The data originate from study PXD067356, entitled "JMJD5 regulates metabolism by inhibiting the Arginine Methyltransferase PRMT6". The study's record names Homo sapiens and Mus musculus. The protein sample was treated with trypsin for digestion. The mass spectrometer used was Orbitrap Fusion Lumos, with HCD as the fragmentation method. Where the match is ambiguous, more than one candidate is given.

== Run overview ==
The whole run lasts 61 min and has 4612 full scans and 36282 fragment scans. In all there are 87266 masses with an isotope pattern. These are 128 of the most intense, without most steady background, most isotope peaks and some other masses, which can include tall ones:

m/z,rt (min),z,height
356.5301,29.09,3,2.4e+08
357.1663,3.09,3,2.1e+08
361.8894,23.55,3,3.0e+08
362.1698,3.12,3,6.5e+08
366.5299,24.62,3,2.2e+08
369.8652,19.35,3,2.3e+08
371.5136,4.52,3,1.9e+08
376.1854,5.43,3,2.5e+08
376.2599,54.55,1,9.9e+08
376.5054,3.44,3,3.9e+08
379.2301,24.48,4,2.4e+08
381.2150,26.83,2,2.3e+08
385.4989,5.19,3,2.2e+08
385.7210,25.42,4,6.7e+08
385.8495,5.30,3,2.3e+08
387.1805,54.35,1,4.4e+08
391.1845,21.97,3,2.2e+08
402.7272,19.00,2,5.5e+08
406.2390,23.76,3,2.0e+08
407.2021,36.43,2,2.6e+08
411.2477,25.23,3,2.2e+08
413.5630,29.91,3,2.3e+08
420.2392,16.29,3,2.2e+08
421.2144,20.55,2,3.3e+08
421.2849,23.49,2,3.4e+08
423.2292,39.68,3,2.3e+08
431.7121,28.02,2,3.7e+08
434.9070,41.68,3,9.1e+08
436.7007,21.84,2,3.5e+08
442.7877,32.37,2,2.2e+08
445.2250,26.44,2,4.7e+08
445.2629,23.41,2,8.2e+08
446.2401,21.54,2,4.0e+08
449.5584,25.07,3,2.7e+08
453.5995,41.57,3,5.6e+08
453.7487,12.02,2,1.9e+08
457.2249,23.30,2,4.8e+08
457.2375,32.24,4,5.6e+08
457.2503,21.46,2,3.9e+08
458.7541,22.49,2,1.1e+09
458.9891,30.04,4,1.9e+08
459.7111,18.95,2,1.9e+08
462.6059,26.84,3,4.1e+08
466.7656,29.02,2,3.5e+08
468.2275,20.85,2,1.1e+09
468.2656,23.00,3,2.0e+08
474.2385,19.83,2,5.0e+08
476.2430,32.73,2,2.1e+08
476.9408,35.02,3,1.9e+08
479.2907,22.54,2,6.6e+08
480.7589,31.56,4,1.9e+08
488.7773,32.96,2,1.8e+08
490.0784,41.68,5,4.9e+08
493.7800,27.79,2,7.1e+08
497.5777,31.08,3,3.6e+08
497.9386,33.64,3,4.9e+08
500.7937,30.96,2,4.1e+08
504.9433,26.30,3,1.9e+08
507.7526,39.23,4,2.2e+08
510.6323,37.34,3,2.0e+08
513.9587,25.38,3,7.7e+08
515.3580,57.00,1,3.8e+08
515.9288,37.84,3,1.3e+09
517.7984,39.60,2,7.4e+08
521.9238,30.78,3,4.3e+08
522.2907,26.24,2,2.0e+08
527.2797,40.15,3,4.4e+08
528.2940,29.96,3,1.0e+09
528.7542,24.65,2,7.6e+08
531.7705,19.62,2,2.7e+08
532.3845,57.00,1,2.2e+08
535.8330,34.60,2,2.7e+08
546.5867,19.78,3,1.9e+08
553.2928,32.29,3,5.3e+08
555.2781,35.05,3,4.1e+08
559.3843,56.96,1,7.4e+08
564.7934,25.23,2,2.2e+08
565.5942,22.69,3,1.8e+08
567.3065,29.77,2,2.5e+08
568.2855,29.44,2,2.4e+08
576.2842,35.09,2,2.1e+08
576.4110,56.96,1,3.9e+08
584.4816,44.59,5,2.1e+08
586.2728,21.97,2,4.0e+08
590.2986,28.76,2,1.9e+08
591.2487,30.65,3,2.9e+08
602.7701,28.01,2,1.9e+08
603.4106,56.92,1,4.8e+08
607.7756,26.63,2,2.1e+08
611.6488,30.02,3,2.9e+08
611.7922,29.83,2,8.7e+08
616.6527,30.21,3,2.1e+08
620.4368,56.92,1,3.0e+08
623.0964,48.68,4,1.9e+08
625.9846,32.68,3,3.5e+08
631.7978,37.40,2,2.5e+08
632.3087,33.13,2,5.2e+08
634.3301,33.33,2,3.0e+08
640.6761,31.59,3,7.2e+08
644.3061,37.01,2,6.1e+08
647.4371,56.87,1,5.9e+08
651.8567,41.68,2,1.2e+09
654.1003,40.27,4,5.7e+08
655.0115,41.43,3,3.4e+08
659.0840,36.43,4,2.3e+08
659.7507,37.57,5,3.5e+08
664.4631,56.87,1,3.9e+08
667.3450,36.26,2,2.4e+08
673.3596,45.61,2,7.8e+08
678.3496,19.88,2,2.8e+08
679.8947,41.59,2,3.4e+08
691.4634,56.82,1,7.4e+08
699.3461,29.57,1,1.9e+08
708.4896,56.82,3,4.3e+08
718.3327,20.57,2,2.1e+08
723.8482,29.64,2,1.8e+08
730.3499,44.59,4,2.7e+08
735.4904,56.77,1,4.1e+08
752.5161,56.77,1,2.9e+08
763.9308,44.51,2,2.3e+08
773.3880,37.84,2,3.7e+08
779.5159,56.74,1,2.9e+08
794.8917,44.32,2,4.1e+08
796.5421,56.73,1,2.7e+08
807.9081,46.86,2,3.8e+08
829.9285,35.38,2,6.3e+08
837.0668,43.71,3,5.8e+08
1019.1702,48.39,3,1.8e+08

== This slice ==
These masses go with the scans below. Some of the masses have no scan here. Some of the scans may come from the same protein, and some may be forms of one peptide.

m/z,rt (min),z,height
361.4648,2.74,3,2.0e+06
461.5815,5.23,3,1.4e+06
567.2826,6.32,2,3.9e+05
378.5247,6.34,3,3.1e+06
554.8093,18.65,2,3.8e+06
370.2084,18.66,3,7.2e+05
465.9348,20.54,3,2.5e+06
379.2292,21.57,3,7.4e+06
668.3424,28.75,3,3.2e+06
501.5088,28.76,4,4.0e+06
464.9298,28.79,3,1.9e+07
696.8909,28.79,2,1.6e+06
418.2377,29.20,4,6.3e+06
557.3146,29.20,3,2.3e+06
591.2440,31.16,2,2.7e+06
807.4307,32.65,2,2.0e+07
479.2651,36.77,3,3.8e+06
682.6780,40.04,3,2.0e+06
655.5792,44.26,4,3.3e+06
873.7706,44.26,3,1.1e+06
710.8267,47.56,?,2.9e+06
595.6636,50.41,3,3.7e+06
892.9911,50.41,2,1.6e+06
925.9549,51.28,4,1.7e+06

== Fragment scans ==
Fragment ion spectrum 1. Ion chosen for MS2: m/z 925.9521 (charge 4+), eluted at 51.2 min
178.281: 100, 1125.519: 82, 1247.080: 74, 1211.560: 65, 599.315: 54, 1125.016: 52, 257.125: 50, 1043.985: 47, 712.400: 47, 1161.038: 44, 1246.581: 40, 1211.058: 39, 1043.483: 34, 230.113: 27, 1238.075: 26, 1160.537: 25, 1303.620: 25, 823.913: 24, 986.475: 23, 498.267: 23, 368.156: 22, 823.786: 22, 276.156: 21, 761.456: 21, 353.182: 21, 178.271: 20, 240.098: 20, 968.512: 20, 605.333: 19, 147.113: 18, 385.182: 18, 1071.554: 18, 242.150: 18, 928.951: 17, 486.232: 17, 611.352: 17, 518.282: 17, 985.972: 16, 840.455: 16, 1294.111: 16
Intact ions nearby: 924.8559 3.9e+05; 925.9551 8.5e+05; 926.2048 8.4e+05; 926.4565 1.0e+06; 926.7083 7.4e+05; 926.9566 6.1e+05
Assigned peaks:
147.113: y1 +K
276.156: y2 +E
518.282: y4 +LE
985.972: y16^2
1043.483: y17^2 +D
1125.016: y18^2 +Y
1160.537: y19^2 +A
1211.058: y20^2 +T
1246.581: y21^2 +A
230.113: b2 +TQ
486.232: b4 +QQ
599.315: b5 +L
712.400: b6 +L
840.455: b7 +Q
968.512: b8 +Q
1238.075: y21-NH3^2
1294.111: y22-H2O^2
385.182: int. QQQ
498.267: int. QQQL
986.475: y16^2 iso1
1043.985: y17^2 iso1
1125.519: y18^2 iso1
1161.038: y19^2 iso1
1211.560: y20^2 iso1
1247.080: y21^2 iso1
Interpretation: TQQQLLQQQLATAYDDDTTSLLRDC[Carbamidomethyl]YLLEEK (confident)

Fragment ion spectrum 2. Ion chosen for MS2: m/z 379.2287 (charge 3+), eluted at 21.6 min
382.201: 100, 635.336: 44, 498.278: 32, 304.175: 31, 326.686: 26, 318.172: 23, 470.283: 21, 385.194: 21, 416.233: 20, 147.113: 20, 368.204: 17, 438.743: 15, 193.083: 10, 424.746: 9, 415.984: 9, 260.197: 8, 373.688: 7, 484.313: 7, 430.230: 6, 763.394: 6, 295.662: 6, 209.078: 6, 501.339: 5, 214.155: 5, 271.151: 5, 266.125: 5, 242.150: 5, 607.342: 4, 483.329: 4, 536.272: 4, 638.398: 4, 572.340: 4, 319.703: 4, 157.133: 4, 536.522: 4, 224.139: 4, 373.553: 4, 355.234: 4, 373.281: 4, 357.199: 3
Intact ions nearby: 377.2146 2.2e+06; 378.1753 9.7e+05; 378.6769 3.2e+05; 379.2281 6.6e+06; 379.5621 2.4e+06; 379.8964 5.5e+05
Assigned peaks:
147.113: y1 +K
260.197: y2 +L
373.281: y3 +L
501.339: y4 +Q
638.398: y5 +H
319.703: y5^2
271.151: b2 +NR
385.194: b3 +N
498.278: b4 +L
635.336: b5 +H
318.172: b5^2
763.394: b6 +Q
382.201: b6^2
438.743: b7^2 +L
483.329: y4-H2O
484.313: y4-NH3
373.688: b6-NH3^2
430.230: b7-NH3^2
357.199: a3
470.283: a4
607.342: a5
373.553: precursor-NH3^3
214.155: int. QL-CO
242.150: int. QL
266.125: int. HQ
355.234: int. QLL
Interpretation: NRNLHQLLK (confident)

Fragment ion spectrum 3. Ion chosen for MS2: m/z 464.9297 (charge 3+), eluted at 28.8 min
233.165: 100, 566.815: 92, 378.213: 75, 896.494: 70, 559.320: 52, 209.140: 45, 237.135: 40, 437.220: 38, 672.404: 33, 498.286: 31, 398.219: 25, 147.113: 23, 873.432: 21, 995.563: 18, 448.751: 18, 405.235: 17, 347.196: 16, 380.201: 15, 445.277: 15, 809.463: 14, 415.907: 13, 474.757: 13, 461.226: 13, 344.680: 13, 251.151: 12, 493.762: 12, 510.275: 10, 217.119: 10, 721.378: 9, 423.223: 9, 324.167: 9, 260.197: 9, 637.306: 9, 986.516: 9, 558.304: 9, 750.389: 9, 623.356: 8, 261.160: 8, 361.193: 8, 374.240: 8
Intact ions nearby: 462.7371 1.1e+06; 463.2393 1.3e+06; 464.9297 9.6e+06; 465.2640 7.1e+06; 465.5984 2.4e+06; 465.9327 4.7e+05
Assigned peaks:
147.113: y1 +K
260.197: y2 +I
374.240: y3 +N
445.277: y4 +A
559.320: y5 +N
672.404: y6 +L
809.463: y7 +H
405.235: y7^2
896.494: y8 +S
448.751: y8^2
995.563: y9 +V
498.286: y9^2
566.815: y10^2 +H
378.213: y10^3
623.356: y11^2 +I
415.907: y11^3
261.160: b2 +FI
398.219: b3 +H
721.378: b6 +VSH
361.193: b6^2
474.757: b8^2 +LN
510.275: b9^2 +A
558.304: y10-NH3^2
233.165: a2
209.140: int. HV-CO
237.135: int. HV
251.151: int. IH
324.167: int. HVS
461.226: int. HVSH
Interpretation: FIHVSHLNANIK (confident)

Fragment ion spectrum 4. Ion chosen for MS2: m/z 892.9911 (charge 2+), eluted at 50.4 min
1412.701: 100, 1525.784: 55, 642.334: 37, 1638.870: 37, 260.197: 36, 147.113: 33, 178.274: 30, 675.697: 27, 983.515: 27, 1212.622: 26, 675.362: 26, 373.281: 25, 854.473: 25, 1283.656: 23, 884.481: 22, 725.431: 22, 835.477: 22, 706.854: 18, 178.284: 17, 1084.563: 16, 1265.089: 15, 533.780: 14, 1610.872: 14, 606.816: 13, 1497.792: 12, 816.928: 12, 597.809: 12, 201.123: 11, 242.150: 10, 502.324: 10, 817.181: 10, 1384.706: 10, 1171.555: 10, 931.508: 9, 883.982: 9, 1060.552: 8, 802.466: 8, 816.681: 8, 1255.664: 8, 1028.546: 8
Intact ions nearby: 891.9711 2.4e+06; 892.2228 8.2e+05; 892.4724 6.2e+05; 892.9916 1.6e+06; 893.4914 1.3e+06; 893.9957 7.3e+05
Assigned peaks:
147.113: y1 +K
260.197: y2 +L
373.281: y3 +L
502.324: y4 +E
802.466: y7 +TQA
931.508: y8 +E
1060.552: y9 +E
835.477: y14^2
725.431: b6
854.473: b7 +E
983.515: b8 +E
1084.563: b9 +T
1212.622: b10 +Q
606.816: b10^2
1283.656: b11 +A
642.334: b11^2
1412.701: b12 +E
706.854: b12^2
1525.784: b13 +L
1638.870: b14 +L
533.780: b9-H2O^2
597.809: b10-H2O^2
201.123: a2
1255.664: a11
1384.706: a12
1497.792: a13
1610.872: a14
883.982: precursor-H2O^2
884.481: precursor-NH3^2
Interpretation: DINRLLEETQAELLK (confident)

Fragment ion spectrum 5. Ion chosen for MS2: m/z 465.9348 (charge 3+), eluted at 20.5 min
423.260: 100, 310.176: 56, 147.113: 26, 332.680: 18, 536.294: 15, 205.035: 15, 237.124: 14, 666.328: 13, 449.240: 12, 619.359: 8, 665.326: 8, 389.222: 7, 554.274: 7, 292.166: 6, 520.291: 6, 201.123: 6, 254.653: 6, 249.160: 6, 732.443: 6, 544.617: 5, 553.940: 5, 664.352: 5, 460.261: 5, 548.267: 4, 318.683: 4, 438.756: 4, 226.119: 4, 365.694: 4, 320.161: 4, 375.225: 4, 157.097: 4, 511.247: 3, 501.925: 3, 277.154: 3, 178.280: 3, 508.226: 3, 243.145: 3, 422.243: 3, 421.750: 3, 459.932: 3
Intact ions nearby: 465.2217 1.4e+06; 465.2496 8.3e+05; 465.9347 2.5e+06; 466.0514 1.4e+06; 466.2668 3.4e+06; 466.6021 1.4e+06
Assigned peaks:
147.113: y1 +K
520.291: y4 +MNK
619.359: y5 +V
732.443: y6 +L
536.294: b4
664.352: b5 +Q
332.680: b5^2
389.222: b6^2 +L
438.756: b7^2 +V
422.243: y7-NH3^2
459.932: precursor-H2O^3
460.261: precursor-NH3^3
Interpretation: ERLHQLVMNKK (confident)

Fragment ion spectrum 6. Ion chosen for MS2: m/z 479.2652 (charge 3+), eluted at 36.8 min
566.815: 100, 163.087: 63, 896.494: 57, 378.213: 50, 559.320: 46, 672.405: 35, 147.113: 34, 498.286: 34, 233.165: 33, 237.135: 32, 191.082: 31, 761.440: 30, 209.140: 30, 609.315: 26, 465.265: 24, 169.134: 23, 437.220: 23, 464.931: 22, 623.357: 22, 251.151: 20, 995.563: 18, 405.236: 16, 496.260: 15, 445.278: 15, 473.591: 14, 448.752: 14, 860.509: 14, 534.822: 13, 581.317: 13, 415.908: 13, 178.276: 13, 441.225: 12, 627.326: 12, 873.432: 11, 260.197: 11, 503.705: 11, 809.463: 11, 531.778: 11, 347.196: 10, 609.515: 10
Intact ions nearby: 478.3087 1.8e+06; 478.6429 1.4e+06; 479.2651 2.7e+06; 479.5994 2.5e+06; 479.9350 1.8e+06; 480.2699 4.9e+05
Relative to scan 3, the neutral mass is about 43.01 Da heavier. The peaks in common include that scan's y8, y8^2, y9, y9^2, y10^2, y10^3, y11^2 and y11^3. Shifted by that mass, divided by the ion's charge: that scan's b3 to 441.225, b8^2 to 496.260, b9^2 to 531.778.
Assigned peaks:
147.113: y1 +K
260.197: y2 +I
445.278: y4 +AN
559.320: y5 +N
672.405: y6 +L
809.463: y7 +H
405.236: y7^2
896.494: y8 +S
448.752: y8^2
995.563: y9 +V
498.286: y9^2
566.815: y10^2 +H
378.213: y10^3
623.357: y11^2 +I
415.908: y11^3
191.082: b1 +[Carbamyl]-F
441.225: b3 +IH
627.326: b5 +VS
496.260: b8^2 +HLN
531.778: b9^2 +A
609.315: b5-H2O
163.087: a1
473.591: precursor-NH3^3
209.140: int. HV-CO
237.135: int. HV
251.151: int. IH
Interpretation: [Carbamyl]-FIHVSHLNANIK (fairly confident)

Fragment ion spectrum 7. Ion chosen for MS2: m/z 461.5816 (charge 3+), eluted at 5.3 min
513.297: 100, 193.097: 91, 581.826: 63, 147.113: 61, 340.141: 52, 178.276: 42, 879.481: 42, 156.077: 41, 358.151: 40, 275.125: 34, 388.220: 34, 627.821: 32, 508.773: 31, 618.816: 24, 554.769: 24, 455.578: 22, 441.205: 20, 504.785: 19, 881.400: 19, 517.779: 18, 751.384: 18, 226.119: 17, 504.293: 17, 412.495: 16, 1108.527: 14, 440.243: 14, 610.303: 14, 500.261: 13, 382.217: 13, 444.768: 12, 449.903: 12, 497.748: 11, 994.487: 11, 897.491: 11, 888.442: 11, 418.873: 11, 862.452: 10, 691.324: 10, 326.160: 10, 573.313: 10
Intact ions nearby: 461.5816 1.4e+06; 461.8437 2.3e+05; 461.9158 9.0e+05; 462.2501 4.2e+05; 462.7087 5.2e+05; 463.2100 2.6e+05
Assigned peaks:
147.113: y1 +K
444.768: y7^2
513.297: y8^2 +H
581.826: y9^2 +H
388.220: y9^3
358.151: b3 +GYH
326.160: b5^2 +HR
881.400: b7 +TE
441.205: b7^2
994.487: b8 +I
497.748: b8^2
1108.527: b9 +N
554.769: b9^2
618.816: b10^2 +K
504.293: y8-H2O^2
504.785: y8-NH3^2
573.313: y9-NH3^2
340.141: b3-H2O
610.303: b10-NH3^2
193.097: a2
455.578: precursor-H2O^3
275.125: int. HH
Interpretation: GYHHRTEINKK (fairly confident); alternatively GYHHRTELNKK (doubtful)
Mass alone cannot separate the I and L versions.

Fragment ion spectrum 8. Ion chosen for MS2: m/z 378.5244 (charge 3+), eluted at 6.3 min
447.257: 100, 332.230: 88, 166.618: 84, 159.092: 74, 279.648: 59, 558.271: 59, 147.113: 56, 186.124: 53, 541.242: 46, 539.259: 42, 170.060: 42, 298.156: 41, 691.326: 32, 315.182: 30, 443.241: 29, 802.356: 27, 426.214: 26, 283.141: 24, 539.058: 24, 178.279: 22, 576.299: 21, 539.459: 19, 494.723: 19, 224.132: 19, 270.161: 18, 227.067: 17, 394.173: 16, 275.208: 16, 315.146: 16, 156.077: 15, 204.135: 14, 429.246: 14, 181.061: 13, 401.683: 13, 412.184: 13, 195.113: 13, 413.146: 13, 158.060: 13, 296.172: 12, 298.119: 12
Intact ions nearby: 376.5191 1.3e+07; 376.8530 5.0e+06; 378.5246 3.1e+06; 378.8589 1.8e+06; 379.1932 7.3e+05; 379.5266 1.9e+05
Assigned peaks:
147.113: y1 +K
275.208: y2 +K
332.230: y3 +G
166.618: y3^2
447.257: y4 +D
224.132: y4^2
576.299: y5 +E
691.326: y6 +D
315.182: b2 +KW
443.241: b3 +Q
558.271: b4 +D
429.246: y4-H2O
279.648: y5-H2O^2
802.356: y7-NH3
401.683: y7-NH3^2
494.723: y8-NH3^2
298.156: b2-NH3
426.214: b3-NH3
541.242: b4-NH3
186.124: int. GK
315.146: int. WQ
159.092: immonium W
Interpretation: KWQDEDGKK (confident)

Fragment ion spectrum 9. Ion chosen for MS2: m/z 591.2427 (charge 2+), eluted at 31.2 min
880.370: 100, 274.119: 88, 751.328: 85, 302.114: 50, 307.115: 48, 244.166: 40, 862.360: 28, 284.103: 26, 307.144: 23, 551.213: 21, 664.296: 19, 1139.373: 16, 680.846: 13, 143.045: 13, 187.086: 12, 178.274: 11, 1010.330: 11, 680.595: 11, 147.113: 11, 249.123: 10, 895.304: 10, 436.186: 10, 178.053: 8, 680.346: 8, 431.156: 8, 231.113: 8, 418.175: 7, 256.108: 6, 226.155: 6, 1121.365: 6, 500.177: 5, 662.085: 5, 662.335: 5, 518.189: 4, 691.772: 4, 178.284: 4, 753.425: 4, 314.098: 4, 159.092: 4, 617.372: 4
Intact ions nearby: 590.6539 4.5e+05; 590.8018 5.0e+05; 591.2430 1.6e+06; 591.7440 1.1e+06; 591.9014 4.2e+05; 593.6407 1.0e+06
Assigned peaks:
147.113: y1 +K
307.144: y2 +C[Carbamidomethyl]
436.186: y3 +E
551.213: y4 +D
664.296: y5 +L
751.328: y6 +S
880.370: y7 +E
302.114: b2 +DW
431.156: b3 +E
518.189: b4 +S
418.175: y3-H2O
862.360: y7-H2O
284.103: b2-H2O
500.177: b4-H2O
274.119: a2
159.092: immonium W
Interpretation: DWESLDEC[Carbamidomethyl]K (confident)

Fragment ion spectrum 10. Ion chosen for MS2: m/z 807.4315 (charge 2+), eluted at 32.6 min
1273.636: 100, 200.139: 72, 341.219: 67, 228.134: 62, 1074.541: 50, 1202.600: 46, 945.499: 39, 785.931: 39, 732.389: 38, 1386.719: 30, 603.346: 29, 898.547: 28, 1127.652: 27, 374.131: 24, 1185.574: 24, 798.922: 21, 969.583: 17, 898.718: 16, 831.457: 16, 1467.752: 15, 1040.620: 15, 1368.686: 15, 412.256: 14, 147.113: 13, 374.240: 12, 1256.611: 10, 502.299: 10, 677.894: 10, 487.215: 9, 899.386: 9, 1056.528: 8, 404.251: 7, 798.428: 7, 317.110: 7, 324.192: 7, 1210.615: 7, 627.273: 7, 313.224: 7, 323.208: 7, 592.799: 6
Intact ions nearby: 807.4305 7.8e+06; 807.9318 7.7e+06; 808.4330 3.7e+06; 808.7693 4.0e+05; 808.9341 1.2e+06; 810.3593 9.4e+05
Assigned peaks:
147.113: y1 +K
374.240: y3 +NL
502.299: y4 +Q
603.346: y5 +T
732.389: y6 +E
831.457: y7 +V
945.499: y8 +N
1074.541: y9 +E
1202.600: y10 +Q
1273.636: y11 +A
1386.719: y12 +L
228.134: b2 +NL
341.219: b3 +L
412.256: b4 +A
1467.752: b13
1056.528: y9-H2O
1185.574: y10-NH3
592.799: y10-H2O^2
1256.611: y11-NH3
323.208: b3-H2O
324.192: b3-NH3
200.139: a2
313.224: a3
798.428: precursor-H2O^2
798.922: precursor-NH3^2
Interpretation: NLLAQENVETQNLK (confident)

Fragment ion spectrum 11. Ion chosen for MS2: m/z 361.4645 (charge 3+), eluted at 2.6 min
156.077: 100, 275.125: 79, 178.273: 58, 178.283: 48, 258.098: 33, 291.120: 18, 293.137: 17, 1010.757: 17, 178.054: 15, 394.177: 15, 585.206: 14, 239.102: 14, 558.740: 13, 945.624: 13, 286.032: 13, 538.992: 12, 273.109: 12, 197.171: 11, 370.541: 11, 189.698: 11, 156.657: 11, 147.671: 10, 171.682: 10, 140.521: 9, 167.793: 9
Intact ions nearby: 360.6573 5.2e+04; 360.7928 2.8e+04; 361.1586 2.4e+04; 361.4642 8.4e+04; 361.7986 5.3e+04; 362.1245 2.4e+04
Assigned peaks: no assignments
Interpretation: no confident match

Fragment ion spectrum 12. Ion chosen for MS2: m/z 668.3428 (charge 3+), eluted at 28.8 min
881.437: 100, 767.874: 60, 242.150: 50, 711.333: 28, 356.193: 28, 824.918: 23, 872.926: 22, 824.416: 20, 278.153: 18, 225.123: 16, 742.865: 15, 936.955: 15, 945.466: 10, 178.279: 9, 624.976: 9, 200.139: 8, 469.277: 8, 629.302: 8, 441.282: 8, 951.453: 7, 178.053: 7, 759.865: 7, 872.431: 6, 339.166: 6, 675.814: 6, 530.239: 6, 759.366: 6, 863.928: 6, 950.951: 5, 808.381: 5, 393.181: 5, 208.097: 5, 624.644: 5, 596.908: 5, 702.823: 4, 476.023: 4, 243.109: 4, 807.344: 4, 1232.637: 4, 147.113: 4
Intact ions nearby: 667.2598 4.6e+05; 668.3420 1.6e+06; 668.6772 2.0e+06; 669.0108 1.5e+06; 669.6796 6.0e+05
Assigned peaks:
147.113: y1 +K
278.153: y2 +M
393.181: y3 +D
530.239: y4 +H
807.344: y6 +YN
675.814: y11^2
711.333: y12^2 +A
767.874: y13^2 +I
824.416: y14^2 +I
881.437: y15^2 +N
945.466: y16^2 +Q
242.150: b2 +LQ
356.193: b3 +N
469.277: b4 +I
702.823: y12-NH3^2
759.366: y13-NH3^2
872.431: y15-H2O^2
872.926: y15-NH3^2
936.955: y16-NH3^2
225.123: b2-NH3
339.166: b3-NH3
441.282: a4
243.109: int. QN
759.865: y13-NH3^2 iso1
824.918: y14^2 iso1
Interpretation: LQNIIASRATQYNHDMK (confident)

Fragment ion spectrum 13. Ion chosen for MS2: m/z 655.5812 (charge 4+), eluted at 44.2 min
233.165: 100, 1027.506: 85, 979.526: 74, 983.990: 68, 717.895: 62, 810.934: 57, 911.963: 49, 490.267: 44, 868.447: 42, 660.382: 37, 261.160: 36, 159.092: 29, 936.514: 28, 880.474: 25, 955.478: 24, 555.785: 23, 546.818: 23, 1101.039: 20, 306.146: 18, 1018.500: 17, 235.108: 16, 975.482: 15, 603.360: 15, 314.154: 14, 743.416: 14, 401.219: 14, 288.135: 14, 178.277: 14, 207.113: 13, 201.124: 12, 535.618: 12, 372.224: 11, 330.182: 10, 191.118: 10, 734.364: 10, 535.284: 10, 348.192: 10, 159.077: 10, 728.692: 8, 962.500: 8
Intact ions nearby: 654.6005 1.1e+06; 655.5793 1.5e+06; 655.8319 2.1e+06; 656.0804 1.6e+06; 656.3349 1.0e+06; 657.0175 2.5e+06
Assigned peaks:
372.224: y3 +PQK
743.416: y6 +SRQ
880.474: y7 +H
546.818: y9^2 +IV
603.360: y10^2 +L
660.382: y11^2 +N
717.895: y12^2 +D
810.934: y13^2 +W
868.447: y14^2 +D
911.963: y15^2 +S
955.478: y16^2 +S
983.990: y17^2 +G
1027.506: y18^2 +S
1101.039: y19^2 +F
734.364: y19^3
261.160: b2 +LF
348.192: b3 +S
975.482: y17-NH3^2
1018.500: y18-H2O^2
330.182: b3-H2O
401.219: b4-H2O
233.165: a2
159.077: int. SA
207.113: int. FS-CO
235.108: int. FS
288.135: int. FSA-H2O
306.146: int. FSA
159.092: immonium W
Interpretation: LFSAFSGSSDWDNLIVHSRQPQK (confident)

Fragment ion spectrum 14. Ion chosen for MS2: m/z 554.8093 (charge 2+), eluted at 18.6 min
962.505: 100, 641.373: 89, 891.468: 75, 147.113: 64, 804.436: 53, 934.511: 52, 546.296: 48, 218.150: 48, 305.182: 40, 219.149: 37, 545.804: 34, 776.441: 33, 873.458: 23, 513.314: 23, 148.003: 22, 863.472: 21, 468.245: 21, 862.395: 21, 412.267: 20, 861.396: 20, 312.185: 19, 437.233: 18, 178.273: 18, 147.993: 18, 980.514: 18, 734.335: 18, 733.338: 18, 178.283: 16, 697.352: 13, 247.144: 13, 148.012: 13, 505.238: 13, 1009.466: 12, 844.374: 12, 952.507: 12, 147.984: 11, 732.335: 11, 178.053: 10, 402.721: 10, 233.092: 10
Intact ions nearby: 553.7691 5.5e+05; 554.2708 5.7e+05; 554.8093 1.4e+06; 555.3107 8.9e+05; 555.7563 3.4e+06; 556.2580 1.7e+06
Assigned peaks:
147.113: y1 +K
218.150: y2 +A
305.182: y3 +S
468.245: y4 +Y
697.352: y6 +TQ
952.507: y9 +AAL
412.267: b4
513.314: b5 +T
641.373: b6 +Q
804.436: b7 +Y
402.721: b7^2
891.468: b8 +S
962.505: b9 +A
312.185: b6-H2O^2
873.458: b8-H2O
437.233: b8-H2O^2
776.441: a7
863.472: a8
934.511: a9
545.804: precursor-H2O^2
546.296: precursor-NH3^2
Interpretation: RAALTQYSAK (confident)

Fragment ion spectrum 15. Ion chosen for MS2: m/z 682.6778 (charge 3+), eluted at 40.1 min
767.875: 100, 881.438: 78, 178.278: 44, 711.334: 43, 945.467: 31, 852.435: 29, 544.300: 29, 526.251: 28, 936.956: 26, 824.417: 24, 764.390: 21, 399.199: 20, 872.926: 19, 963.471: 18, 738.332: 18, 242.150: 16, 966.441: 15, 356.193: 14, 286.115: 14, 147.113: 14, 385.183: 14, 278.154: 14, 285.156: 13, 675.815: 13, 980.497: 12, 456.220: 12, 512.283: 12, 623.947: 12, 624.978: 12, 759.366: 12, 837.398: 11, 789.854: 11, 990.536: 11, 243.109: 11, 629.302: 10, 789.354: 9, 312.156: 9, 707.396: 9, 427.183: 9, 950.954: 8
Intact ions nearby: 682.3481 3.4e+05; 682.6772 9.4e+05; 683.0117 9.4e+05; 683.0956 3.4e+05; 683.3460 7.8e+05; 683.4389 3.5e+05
Compared with scan 12, this peptide measures about 43.01 Da heavier. The peaks in common include that scan's y1, y2, y11^2, y12^2, y13^2, y14^2, y15^2 and y16^2. Shifted by that mass: scan 12's b2 to 285.156, b3 to 399.199, b4 to 512.283.
Assigned peaks:
147.113: y1 +K
278.154: y2 +M
675.815: y11^2
711.334: y12^2 +A
767.875: y13^2 +I
824.417: y14^2 +I
881.438: y15^2 +N
945.467: y16^2 +Q
285.156: b2 +[Carbamyl]-LQ
399.199: b3 +N
512.283: b4 +I
759.366: y13-NH3^2
872.926: y15-NH3^2
936.956: y16-NH3^2
243.109: int. QN
356.193: int. QNI
Interpretation: [Carbamyl]-LQNIIASRATQYNHDMK (fairly confident)

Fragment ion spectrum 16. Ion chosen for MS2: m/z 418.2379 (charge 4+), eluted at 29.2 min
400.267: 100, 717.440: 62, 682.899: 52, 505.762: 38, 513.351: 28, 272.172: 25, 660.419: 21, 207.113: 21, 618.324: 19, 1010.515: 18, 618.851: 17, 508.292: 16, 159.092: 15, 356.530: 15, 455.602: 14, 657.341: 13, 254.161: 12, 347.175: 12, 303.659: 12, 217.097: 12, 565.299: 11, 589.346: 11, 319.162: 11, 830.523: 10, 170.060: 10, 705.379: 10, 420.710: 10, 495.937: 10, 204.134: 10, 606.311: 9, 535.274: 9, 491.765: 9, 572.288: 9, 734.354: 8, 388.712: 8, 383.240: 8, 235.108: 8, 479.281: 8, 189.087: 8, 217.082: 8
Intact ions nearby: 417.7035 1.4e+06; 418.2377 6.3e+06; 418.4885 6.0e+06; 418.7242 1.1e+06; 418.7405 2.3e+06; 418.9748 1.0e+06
Assigned peaks:
400.267: y3 +PRK
513.351: y4 +L
660.419: y5 +F
717.440: y6 +G
830.523: y7 +L
682.899: y12^2
455.602: y12^3
479.281: y13^3 +A
508.292: y14^3 +S
235.108: b2 +FS
420.710: b8^2
1010.515: b10 +LG
505.762: b10^2
383.240: y3-NH3
217.097: b2-H2O
207.113: a2
254.161: int. PR
535.274: int. PRHGS
Interpretation: FSAPRHGSLGFLPRK (confident)

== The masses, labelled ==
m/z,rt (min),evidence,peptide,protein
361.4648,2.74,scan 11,unknown,-
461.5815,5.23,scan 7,GYHHRTEINKK,RPL3 (or a close relative)
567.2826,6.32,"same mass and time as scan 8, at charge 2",KWQDEDGKK,RPL3
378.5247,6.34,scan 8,KWQDEDGKK,RPL3
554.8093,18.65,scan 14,RAALTQYSAK,SRCIN1
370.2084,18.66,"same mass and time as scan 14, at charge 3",RAALTQYSAK,SRCIN1
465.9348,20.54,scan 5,ERLHQLVMNKK,SSX2IP
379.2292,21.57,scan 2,NRNLHQLLK,SSX2IP
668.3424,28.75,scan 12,LQNIIASRATQYNHDMK,SSX2IP
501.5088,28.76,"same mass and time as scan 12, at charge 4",LQNIIASRATQYNHDMK,SSX2IP
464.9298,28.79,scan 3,FIHVSHLNANIK,NDUFA9
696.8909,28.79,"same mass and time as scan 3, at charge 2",FIHVSHLNANIK,NDUFA9
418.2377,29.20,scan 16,FSAPRHGSLGFLPRK,RPL3
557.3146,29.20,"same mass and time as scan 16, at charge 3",FSAPRHGSLGFLPRK,RPL3
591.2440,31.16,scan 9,DWESLDEC[Carbamidomethyl]K,ZNF195
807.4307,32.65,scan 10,NLLAQENVETQNLK,SSX2IP
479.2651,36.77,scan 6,[Carbamyl]-FIHVSHLNANIK,NDUFA9
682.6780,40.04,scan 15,[Carbamyl]-LQNIIASRATQYNHDMK,SSX2IP
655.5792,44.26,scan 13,LFSAFSGSSDWDNLIVHSRQPQK,SSX2IP
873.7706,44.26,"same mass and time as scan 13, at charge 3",LFSAFSGSSDWDNLIVHSRQPQK,SSX2IP
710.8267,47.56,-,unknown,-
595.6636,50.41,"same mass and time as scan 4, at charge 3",DINRLLEETQAELLK,SRCIN1
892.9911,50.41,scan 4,DINRLLEETQAELLK,SRCIN1
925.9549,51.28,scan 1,TQQQLLQQQLATAYDDDTTSLLRDC[Carbamidomethyl]YLLEEK,SSX2IP

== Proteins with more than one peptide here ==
- Scans 1, 2, 5, 10, 12, 13 and 15: 6 peptides of Afadin- and alpha-actinin-binding protein (SSX2IP, Q9Y2D8). These scans cover residues 113-126, 166-174, 183-199, 210-220, 399-429 and 495-517 of its 614 residues.
- Scans 4 and 14: 2 peptides of SRC kinase signaling inhibitor 1 (SRCIN1, Q9C0H9). These scans cover residues 919-943 of its 1183 residues.
- Scans 7, 8 and 16: 3 peptides of Large ribosomal subunit protein uL3 (RPL3, P39023). These scans cover residues 6-20, 136-144 and 273-283 of its 403 residues. 1 of the peptides could also come from a close relative.